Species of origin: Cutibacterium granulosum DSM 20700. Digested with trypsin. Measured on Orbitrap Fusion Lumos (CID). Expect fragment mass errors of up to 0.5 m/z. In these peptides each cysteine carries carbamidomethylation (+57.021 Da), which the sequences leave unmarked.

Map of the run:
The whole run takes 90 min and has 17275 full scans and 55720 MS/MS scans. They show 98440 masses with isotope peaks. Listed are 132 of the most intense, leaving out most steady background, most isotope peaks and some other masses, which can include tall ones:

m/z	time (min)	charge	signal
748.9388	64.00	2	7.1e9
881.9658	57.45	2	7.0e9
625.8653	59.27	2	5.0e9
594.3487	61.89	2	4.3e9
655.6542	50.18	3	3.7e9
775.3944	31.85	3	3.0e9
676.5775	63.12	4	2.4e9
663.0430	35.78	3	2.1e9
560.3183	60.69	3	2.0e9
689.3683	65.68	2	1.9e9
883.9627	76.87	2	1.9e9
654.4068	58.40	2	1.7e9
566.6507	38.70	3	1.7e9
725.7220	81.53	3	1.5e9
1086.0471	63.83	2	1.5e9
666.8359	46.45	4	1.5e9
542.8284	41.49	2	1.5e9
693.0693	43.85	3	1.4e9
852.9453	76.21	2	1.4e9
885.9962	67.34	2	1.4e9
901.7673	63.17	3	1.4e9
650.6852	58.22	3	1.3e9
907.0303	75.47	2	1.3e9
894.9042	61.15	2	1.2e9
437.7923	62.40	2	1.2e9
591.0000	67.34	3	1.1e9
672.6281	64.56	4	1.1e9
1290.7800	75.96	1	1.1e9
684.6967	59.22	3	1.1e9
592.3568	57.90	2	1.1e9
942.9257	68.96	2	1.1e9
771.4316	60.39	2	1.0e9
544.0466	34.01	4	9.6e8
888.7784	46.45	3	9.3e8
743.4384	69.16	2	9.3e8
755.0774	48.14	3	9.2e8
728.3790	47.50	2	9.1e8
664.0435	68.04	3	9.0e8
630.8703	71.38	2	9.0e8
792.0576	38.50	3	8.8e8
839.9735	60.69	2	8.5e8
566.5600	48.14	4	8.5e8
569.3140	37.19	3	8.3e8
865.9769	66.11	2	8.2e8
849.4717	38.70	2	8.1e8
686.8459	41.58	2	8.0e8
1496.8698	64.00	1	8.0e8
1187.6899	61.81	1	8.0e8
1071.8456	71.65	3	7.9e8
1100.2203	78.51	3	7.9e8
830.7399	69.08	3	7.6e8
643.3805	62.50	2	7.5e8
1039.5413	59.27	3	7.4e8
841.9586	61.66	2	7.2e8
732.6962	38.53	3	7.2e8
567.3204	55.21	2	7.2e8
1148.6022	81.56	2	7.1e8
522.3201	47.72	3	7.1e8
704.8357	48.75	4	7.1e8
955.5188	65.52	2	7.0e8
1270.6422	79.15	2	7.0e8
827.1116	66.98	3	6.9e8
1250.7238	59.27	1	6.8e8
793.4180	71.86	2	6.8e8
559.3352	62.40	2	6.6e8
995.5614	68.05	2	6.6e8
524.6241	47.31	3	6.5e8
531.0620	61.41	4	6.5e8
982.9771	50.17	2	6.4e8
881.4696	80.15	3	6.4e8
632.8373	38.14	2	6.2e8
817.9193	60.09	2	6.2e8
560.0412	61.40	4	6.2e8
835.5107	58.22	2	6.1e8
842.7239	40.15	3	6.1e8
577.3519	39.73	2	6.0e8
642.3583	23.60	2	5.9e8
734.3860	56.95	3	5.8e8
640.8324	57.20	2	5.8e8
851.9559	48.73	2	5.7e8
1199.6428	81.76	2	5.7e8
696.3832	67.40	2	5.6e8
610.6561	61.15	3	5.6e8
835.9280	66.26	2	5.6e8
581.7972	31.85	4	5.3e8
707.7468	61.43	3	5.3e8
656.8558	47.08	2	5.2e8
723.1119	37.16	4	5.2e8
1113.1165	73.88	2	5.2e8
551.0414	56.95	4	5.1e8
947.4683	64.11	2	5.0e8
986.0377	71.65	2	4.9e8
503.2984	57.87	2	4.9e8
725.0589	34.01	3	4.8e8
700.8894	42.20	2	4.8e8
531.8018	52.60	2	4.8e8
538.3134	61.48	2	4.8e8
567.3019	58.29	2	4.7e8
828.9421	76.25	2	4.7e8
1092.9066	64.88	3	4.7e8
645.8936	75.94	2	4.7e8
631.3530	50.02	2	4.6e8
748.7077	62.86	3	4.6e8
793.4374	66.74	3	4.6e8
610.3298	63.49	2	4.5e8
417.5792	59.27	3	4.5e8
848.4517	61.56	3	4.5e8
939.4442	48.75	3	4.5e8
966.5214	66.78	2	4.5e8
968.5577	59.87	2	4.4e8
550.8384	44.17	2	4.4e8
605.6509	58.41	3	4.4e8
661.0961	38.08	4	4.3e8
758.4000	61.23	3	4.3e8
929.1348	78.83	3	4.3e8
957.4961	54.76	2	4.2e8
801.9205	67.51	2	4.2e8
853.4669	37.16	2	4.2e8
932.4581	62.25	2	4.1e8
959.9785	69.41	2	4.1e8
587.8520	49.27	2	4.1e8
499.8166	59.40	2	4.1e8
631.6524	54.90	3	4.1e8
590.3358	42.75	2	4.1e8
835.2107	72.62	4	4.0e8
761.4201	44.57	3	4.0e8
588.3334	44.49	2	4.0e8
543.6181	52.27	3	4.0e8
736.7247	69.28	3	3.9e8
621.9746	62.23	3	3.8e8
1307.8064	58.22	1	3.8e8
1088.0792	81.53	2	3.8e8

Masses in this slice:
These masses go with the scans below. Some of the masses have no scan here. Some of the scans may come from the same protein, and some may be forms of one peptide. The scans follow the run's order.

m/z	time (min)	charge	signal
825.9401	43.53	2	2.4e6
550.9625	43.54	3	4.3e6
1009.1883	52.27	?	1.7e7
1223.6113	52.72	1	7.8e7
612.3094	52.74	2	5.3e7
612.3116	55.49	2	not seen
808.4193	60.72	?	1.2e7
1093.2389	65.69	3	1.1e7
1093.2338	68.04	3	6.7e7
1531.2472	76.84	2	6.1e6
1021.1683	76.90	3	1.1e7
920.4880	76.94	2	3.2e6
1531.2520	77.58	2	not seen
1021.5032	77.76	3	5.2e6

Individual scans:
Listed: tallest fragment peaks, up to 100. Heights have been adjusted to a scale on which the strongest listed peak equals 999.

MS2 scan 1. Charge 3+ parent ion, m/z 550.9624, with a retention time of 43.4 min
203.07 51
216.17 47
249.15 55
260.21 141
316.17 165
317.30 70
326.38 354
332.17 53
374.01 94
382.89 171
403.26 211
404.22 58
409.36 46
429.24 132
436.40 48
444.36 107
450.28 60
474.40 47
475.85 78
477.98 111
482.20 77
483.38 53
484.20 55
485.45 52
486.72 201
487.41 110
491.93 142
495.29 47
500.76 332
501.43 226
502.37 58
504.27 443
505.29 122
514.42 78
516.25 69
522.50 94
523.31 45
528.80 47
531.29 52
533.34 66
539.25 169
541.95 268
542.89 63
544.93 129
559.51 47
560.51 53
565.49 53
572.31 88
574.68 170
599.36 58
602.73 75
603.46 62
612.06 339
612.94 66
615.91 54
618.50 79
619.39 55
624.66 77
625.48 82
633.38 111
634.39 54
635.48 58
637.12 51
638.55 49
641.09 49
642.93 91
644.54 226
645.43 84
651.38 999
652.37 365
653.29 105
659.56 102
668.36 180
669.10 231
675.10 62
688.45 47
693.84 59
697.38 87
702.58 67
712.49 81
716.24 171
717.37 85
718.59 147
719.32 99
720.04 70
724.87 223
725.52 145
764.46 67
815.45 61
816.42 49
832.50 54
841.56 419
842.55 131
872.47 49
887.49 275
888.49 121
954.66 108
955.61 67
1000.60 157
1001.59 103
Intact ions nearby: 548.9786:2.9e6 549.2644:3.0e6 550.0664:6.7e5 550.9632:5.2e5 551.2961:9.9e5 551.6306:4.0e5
Ions assigned:
332.17 y3 +QGK
403.26 y4 +A
504.27 y5 +T
651.38 y6 +F
326.38 y6++
764.46 y7 +I
382.89 y7++
612.06 y12++
668.36 y13++ +L
203.07 b2 +SD
316.17 b3 +L
429.24 b4 +L
516.25 b5 +S
644.54 b6 +K
887.49 b9 +N(+0.98)GA
444.36 b9++
1000.60 b10 +I
500.76 b10++
574.68 b11++ +F
633.38 y6-H2O
659.56 y13-H2O++
491.93 b10-H2O++
724.87 y14++ or b14++
404.22 y4 iso1
505.29 y5 iso1
645.43 b6 iso1
652.37 y6 iso1
888.49 b9 iso1
1001.59 b10 iso1
Interpretation: SDLLSKN(+0.98)GAIFTAQGK (0.95)

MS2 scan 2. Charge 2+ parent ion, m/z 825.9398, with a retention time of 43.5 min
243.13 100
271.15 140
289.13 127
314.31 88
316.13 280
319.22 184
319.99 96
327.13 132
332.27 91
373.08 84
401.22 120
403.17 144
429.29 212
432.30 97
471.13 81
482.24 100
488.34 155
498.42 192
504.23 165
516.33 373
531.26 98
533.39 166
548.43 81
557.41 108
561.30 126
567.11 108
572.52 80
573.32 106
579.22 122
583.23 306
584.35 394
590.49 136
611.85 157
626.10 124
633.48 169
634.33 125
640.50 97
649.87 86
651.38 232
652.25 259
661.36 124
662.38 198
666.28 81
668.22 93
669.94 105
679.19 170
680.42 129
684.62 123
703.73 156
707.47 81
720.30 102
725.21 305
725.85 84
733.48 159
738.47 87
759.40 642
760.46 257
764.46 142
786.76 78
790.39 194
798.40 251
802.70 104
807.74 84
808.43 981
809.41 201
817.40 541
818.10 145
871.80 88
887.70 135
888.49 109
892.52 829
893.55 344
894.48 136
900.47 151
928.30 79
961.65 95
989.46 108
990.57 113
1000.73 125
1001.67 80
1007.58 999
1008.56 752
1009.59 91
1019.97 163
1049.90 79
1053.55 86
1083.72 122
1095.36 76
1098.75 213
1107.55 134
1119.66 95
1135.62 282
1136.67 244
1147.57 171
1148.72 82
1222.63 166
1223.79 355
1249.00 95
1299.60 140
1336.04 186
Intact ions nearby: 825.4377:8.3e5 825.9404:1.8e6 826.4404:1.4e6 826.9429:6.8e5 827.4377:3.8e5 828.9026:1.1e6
Same neutral mass as scan 1, at another charge and at about the same time. The peaks in common include scan 1's b4, b5, y3, y4, y5, y6, y7 and y12++.
Ions assigned:
332.27 y3 +QGK
403.17 y4 +A
504.23 y5 +T
651.38 y6 +F
764.46 y7 +I
892.52 y9 +GA
1007.58 y10 +N(+0.98)
1135.62 y11 +K
1222.63 y12 +S
611.85 y12++
725.21 y14++ +LL
316.13 b3 +SDL
429.29 b4 +L
516.33 b5 +S
759.40 b7 +KN(+0.98)
1147.57 b11
798.40 b8-H2O
401.22 a4
488.34 a5
817.40 precursor-H2O++
760.46 b7 iso1
893.55 y9 iso1
1008.56 y10 iso1
1136.67 y11 iso1
1148.72 b11 iso1
Interpretation: SDLLSKN(+0.98)GAIFTAQGK (0.99)

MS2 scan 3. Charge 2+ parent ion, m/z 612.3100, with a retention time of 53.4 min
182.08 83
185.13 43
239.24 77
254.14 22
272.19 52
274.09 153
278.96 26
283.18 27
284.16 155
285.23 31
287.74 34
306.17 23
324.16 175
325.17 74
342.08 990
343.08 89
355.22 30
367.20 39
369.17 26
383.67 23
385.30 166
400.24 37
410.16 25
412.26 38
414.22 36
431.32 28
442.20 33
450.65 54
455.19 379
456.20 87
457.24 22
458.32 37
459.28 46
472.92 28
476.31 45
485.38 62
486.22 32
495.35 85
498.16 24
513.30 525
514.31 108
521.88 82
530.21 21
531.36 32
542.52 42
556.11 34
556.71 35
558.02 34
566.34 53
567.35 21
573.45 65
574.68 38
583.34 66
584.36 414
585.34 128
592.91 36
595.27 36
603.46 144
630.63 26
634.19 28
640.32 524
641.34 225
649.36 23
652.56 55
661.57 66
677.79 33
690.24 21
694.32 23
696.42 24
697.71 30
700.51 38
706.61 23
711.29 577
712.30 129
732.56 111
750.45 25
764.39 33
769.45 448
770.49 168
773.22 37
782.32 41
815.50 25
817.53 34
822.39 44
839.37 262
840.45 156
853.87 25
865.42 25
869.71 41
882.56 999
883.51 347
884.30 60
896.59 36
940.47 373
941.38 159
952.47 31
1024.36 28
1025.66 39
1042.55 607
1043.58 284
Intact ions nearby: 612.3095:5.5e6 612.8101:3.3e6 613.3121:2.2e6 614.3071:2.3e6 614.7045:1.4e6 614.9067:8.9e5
Ions assigned:
182.08 y1 +Y
342.08 y2 +C
455.19 y3 +I
583.34 y4 +Q
640.32 y5 +G
711.29 y6 +A
782.32 y7 +A
839.37 y8 +G
940.47 y9 +T
185.13 b2 +IA
284.16 b3 +V
385.30 b4 +T
442.20 b5 +G
513.30 b6 +A
584.36 b7 +A
769.45 b9 +GQ
882.56 b10 +I
1042.55 b11 +C
324.16 y2-H2O
694.32 y6-NH3
822.39 y8-NH3
367.20 b4-H2O
495.35 b6-H2O
566.34 b7-H2O
603.46 precursor-H2O++
456.20 y3 iso1
514.31 b6 iso1
567.35 b7-H2O iso1
585.34 b7 iso1
712.30 y6 iso1
770.49 b9 iso1
840.45 y8 iso1
883.51 b10 iso1
941.38 y9 iso1
1043.58 b11 iso1
Interpretation: IAVTGAAGQICY (0.99)

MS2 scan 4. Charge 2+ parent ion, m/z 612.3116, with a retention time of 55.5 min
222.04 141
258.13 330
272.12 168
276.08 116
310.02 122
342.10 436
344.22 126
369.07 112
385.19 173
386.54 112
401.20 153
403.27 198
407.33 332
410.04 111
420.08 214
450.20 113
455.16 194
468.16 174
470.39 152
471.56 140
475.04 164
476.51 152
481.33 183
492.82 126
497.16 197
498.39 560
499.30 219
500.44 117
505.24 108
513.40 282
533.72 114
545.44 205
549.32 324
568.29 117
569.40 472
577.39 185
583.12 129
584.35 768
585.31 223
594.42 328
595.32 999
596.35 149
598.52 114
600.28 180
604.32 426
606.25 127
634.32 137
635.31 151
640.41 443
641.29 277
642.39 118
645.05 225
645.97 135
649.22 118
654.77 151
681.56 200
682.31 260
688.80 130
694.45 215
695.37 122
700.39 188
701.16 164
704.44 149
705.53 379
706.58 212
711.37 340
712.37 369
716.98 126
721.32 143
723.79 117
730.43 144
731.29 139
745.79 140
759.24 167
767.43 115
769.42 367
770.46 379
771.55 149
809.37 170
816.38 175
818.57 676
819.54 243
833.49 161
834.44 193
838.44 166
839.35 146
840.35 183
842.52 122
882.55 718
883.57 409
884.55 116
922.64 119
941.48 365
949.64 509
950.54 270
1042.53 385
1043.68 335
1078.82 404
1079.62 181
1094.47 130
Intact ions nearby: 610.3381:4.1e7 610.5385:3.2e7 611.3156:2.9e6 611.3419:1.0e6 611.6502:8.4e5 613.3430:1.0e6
The same precursor as scan 3, but 2 min later. Recurring here: scan 3's b9, b10, b11, y2, y3, y5, y6 and y8.
Ions assigned:
342.10 y2 +CY
455.16 y3 +I
640.41 y5 +GQ
711.37 y6 +A
839.35 y8 +GA
385.19 b4
513.40 b6 +GA
584.35 b7 +A
769.42 b9 +GQ
882.55 b10 +I
1042.53 b11 +C
585.31 b7 iso1
883.57 b10 iso1
Interpretation: IAVTGAAGQICY (0.99)

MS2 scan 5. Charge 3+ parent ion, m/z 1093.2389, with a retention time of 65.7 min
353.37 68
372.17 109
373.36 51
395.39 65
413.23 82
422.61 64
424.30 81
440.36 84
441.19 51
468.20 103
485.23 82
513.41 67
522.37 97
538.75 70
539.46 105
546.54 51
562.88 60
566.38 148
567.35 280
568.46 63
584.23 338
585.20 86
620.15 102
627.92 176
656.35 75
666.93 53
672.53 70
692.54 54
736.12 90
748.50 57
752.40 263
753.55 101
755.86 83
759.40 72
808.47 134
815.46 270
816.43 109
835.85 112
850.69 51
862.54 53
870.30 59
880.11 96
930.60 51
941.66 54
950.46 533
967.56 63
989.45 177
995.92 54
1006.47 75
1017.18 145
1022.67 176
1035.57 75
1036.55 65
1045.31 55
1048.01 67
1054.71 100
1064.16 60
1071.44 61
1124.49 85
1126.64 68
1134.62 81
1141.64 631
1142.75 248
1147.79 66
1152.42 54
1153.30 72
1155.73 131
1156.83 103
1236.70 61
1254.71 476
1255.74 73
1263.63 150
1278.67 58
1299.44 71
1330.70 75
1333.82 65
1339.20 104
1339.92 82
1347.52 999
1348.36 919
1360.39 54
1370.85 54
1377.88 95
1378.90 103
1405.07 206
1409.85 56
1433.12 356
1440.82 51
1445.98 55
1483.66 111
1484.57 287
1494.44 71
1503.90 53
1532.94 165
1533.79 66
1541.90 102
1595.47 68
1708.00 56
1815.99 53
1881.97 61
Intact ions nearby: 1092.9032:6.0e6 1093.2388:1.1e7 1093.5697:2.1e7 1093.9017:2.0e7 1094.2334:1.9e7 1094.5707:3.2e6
Ions assigned:
815.46 y7
930.60 y8 +D
1141.64 y10 +PN
1254.71 y11 +I
627.92 y11++
736.12 y13++ +TD
1541.90 y14 +A
950.46 y18++
1263.63 y24++
1299.44 y25++ +A
1347.52 y26++ +P
1405.07 y27++ +N
1433.12 y28++ +G
1483.66 y29++ +T
989.45 y29+++
1022.67 y30+++ +V
413.23 b4
584.23 b6 +GN
752.40 b8 +PA
967.56 b10 +NT
1378.90 b14
1409.85 b28++
372.17 y3-NH3
513.41 y5-H2O
1236.70 y11-H2O
566.38 b6-H2O
567.35 b6-NH3
1134.62 b12-H2O
568.46 b6-NH3 iso1
585.20 b6 iso1
753.55 b8 iso1
816.43 y7 iso1
1142.75 y10 iso1
1255.74 y11 iso1
Interpretation: VLVTGNPANTNALIAATN(+0.98)ATDIPNDHFAALTR (0.65); else VLVTGNPANTNALIAATNATDIPNDHFAALTR picked at isotope +1 (0.10); else VLVTGNPAN(+0.98)TNALIAATNATDIPNDHFAALTR (0.10); else VLVTGNPANTN(+0.98)ALIAATNATDIPNDHFAALTR (0.05)

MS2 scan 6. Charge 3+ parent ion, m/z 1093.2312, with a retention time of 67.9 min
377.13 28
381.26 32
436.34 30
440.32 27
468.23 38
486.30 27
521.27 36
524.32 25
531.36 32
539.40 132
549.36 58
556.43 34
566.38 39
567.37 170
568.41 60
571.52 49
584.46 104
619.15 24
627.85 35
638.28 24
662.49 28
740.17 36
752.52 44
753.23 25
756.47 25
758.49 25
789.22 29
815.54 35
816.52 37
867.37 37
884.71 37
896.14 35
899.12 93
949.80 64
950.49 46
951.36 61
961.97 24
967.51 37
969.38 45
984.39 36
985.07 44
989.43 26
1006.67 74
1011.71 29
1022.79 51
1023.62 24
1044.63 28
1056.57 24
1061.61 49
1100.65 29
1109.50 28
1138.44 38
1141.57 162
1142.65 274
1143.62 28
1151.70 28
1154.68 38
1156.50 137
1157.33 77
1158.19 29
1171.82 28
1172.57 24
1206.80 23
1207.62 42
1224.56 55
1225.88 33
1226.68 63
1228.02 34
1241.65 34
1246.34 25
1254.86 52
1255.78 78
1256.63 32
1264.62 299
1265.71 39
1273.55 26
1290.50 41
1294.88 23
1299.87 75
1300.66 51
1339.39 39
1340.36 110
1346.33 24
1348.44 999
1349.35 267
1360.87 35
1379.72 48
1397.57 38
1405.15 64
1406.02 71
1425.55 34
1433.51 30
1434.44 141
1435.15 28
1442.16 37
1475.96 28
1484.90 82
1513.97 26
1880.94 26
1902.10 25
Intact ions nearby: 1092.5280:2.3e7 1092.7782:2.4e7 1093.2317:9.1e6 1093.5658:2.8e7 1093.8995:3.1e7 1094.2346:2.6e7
Ions assigned:
531.36 y5
815.54 y7 +HF
1044.63 y9 +ND
1141.57 y10 +P
1156.50 y22++
1206.80 y23++ +T
899.12 y26+++ +PAN
584.46 b6
752.52 b8 +PA
967.51 b10 +NT
566.38 b6-H2O
567.37 b6-NH3
568.41 b6-NH3 iso1
Interpretation: VLVTGNPANTNALIAATN(+0.98)ATDIPNDHFAALTR (0.35); else VLVTGNPANTN(+0.98)ALIAATNATDIPNDHFAALTR (0.30); else VLVTGNPAN(+0.98)TNALIAATNATDIPNDHFAALTR (0.10)

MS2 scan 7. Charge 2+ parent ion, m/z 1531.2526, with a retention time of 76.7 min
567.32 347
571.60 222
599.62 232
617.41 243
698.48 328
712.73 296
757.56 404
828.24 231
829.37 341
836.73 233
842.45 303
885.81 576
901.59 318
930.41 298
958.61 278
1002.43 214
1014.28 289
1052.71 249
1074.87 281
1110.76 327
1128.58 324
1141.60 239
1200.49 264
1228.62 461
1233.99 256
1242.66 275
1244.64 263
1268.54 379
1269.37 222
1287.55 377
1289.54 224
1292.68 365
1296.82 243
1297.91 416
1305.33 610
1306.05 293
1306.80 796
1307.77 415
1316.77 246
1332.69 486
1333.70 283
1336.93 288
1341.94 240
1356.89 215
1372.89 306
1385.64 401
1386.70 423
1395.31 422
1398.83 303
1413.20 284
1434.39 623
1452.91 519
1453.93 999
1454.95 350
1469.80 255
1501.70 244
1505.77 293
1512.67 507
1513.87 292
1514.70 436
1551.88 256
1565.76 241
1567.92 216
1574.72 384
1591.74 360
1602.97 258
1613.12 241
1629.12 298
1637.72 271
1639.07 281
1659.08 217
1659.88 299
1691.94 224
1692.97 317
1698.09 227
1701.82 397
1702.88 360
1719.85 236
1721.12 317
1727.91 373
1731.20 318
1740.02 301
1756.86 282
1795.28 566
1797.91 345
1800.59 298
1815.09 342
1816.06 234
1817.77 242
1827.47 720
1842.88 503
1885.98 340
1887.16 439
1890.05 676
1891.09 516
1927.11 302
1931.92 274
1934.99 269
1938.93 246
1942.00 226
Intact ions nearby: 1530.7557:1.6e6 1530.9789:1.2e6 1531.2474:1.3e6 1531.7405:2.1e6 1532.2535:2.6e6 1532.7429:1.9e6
Ions assigned:
901.59 y8
1128.58 y10 +NI
1659.08 y15
1890.05 y17 +CA
1296.82 y23++
829.37 b8
1332.69 b12
1385.64 b13-H2O
1817.77 b17-NH3
1333.70 b12 iso1
1386.70 b13-H2O iso1
1891.09 y17 iso1
Interpretation: ALEGVVMELDDCAFGNLVNIEIGDDPKK (0.90)

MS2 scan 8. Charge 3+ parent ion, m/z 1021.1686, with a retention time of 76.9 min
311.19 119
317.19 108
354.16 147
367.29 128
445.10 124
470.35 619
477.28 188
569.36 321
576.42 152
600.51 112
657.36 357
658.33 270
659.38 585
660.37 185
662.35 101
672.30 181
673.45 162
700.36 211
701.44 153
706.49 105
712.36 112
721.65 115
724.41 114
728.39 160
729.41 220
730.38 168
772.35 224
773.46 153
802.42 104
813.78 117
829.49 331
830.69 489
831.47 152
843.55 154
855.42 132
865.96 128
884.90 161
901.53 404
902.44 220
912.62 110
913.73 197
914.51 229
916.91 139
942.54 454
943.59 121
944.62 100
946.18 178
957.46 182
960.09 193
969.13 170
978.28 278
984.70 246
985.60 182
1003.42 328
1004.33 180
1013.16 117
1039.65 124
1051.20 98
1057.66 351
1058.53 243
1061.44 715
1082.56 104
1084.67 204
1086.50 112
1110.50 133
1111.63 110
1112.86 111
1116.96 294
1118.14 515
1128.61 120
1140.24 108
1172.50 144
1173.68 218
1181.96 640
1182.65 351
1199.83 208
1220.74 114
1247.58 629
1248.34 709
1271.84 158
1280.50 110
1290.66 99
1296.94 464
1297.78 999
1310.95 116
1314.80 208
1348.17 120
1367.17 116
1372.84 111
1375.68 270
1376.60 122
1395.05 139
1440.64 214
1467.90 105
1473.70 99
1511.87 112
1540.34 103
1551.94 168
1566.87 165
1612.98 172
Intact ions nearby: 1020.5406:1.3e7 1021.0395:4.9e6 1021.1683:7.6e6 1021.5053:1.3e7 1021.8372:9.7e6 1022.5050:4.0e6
Same neutral mass as scan 7, at another charge and at about the same time. Shared peaks include scan 7's b8, y8, y10 and y23++.
Ions assigned:
659.38 y6
772.35 y7 +I
901.53 y8 +E
1128.61 y10 +NI
1511.87 y14
1003.42 y18++
1181.96 y21++ +ELD
1247.58 y22++ +M
1296.94 y23++ +V
470.35 b5
569.36 b6 +V
700.36 b7 +M
829.49 b8 +E
942.54 b9 +L
1057.66 b10 +D
1375.68 a13
660.37 y6 iso1
902.44 y8 iso1
943.59 b9 iso1
1058.53 b10 iso1
Interpretation: ALEGVVMELDDCAFGNLVNIEIGDDPKK (0.99)

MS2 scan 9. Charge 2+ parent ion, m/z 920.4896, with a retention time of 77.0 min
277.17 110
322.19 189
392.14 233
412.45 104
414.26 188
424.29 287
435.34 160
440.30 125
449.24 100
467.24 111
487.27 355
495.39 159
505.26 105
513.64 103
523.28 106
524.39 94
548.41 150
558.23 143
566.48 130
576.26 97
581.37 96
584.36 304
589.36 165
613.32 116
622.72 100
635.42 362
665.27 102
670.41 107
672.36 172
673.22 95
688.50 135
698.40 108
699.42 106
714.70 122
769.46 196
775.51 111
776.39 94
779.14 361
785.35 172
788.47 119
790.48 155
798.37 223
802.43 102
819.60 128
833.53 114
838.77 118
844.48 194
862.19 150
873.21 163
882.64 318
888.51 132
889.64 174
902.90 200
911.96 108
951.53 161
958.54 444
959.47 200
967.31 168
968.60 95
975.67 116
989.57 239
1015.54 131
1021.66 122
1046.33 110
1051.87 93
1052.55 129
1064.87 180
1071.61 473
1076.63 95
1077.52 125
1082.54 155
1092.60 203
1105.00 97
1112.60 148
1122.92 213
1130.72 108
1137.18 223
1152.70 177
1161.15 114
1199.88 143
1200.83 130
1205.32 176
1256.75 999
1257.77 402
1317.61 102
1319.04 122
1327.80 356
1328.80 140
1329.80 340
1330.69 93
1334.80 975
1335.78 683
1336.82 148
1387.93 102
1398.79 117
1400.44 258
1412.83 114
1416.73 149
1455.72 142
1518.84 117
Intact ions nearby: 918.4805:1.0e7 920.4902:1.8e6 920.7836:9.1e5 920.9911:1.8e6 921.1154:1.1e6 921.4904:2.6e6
Compared with scan 4, the neutral mass is about 616.36 Da heavier. The peaks in common include scan 4's b7, b9 and b10. Moved by the same mass: that scan's y2 to 958.54 (y7 here), y3 to 1071.61 (y8 here), y5 to 1256.75 (y10 here), y6 to 1327.80 (y11 here), y8 to 1455.72 (y13 here).
Ions assigned:
322.19 y2 +FR
435.34 y3 +L
548.41 y4 +L
635.42 y5 +S
798.37 y6 +Y
958.54 y7 +C
1071.61 y8 +I
1256.75 y10 +GQ
1327.80 y11 +A
1398.79 y12 +A
1455.72 y13 +G
779.14 y14++ +T
584.36 b7
769.46 b9 +GQ
882.64 b10 +I
1518.84 b15
424.29 b5-H2O
495.39 b6-H2O
414.26 a5
959.47 y7 iso1
1257.77 y10 iso1
1328.80 y11 iso1
Interpretation: IAVTGAAGQICYSLLFR (0.90)

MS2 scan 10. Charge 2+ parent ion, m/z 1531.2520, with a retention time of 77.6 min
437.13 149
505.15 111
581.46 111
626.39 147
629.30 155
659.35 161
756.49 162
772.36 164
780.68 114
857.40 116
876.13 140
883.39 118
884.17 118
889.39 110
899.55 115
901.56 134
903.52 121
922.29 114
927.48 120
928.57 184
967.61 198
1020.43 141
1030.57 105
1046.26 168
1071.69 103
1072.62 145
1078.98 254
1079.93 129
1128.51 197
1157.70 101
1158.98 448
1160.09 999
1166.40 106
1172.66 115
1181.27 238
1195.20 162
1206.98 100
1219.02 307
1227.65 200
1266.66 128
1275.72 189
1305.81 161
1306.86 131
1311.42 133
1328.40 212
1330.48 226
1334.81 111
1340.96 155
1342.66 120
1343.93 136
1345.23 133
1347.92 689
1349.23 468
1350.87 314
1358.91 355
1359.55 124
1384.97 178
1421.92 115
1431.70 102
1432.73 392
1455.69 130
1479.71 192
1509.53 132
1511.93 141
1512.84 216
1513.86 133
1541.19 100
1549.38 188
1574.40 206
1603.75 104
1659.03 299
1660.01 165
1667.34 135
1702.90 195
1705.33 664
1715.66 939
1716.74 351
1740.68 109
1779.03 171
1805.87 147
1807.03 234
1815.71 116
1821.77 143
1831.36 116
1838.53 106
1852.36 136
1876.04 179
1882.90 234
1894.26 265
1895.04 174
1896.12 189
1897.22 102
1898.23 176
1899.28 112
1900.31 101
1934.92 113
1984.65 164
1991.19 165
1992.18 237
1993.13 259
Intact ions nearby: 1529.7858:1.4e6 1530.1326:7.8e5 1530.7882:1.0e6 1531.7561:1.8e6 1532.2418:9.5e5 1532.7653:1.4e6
The same precursor as scan 7. The peaks in common include scan 7's y8, y10 and y15.
Ions assigned:
659.35 y6
772.36 y7 +I
901.56 y8 +E
1128.51 y10 +NI
1227.65 y11 +V
1340.96 y12 +L
1511.93 y14 +GN
756.49 y14++
1659.03 y15 +F
1172.66 b11
883.39 y8-H2O
1660.01 y15 iso1
Interpretation: ALEGVVMELDDCAFGNLVNIEIGDDPKK (0.90)

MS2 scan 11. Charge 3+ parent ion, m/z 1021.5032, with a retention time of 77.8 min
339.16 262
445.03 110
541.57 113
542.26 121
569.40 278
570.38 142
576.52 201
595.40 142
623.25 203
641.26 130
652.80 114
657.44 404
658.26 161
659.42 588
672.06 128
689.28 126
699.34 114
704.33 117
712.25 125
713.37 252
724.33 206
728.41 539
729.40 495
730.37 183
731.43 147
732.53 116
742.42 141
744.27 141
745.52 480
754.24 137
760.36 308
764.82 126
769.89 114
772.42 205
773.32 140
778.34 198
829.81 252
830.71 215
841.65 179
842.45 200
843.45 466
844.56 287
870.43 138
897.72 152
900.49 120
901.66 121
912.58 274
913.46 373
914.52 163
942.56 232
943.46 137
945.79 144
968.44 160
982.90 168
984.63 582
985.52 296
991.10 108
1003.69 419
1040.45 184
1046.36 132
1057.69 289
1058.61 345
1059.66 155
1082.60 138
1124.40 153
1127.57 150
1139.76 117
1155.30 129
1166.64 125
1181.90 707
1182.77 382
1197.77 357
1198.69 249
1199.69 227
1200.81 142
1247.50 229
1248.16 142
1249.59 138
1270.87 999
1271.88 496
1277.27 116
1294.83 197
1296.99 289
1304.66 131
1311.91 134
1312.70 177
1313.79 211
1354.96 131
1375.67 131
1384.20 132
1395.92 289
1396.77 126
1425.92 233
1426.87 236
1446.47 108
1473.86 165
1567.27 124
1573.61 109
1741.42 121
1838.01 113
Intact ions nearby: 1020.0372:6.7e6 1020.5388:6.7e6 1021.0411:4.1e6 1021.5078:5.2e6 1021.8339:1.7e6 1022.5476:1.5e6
Ions assigned:
659.42 y6
772.42 y7 +I
901.66 y8 +E
728.41 y13++
1003.69 y18++
745.52 y20+++ +LD
1181.90 y21++ +E
1247.50 y22++ +M
569.40 b6
942.56 b9 +MEL
1057.69 b10 +D
943.46 b9 iso1
Interpretation: ALEGVVMELDDCAFGN(+0.98)LVNIEIGDDPKK (0.35); else ALEGVVMELDDCAFGNLVN(+0.98)IEIGDDPKK (0.30)

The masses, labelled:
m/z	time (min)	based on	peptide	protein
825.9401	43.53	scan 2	SDLLSKN(+0.98)GAIFTAQGK	Malate dehydrogenase (U1GAN0)
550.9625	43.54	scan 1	SDLLSKN(+0.98)GAIFTAQGK	Malate dehydrogenase (U1GAN0)
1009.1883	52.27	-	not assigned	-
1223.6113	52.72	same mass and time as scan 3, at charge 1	IAVTGAAGQICY	Malate dehydrogenase (U1GAN0)
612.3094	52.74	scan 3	IAVTGAAGQICY	Malate dehydrogenase (U1GAN0)
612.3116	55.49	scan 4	IAVTGAAGQICY	Malate dehydrogenase (U1GAN0)
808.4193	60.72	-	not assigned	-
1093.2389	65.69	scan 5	VLVTGNPANTNALIAATN(+0.98)ATDIPNDHFAALTR (modification uncertain)	Malate dehydrogenase (U1GAN0)
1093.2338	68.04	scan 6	VLVTGNPANTNALIAATN(+0.98)ATDIPNDHFAALTR (only a guess)	Malate dehydrogenase (U1GAN0), if the peptide is right
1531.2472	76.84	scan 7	ALEGVVMELDDCAFGNLVNIEIGDDPKK	Malate dehydrogenase (U1GAN0)
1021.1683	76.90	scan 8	ALEGVVMELDDCAFGNLVNIEIGDDPKK	Malate dehydrogenase (U1GAN0)
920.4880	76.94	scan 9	IAVTGAAGQICYSLLFR	Malate dehydrogenase (U1GAN0)
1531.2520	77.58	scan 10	ALEGVVMELDDCAFGNLVNIEIGDDPKK	Malate dehydrogenase (U1GAN0)
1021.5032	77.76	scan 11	ALEGVVMELDDCAFGN(+0.98)LVNIEIGDDPKK (only a guess)	Malate dehydrogenase (U1GAN0), if the peptide is right

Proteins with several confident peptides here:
- Scans 1, 2, 3, 4, 5, 7, 8, 9 and 10: 5 peptides of Malate dehydrogenase (H641_08667, U1GAN0). These scans cover residues 19-35, 60-87, 110-125 and 137-168 of its 338 residues. Scans 6 and 11 may belong here too.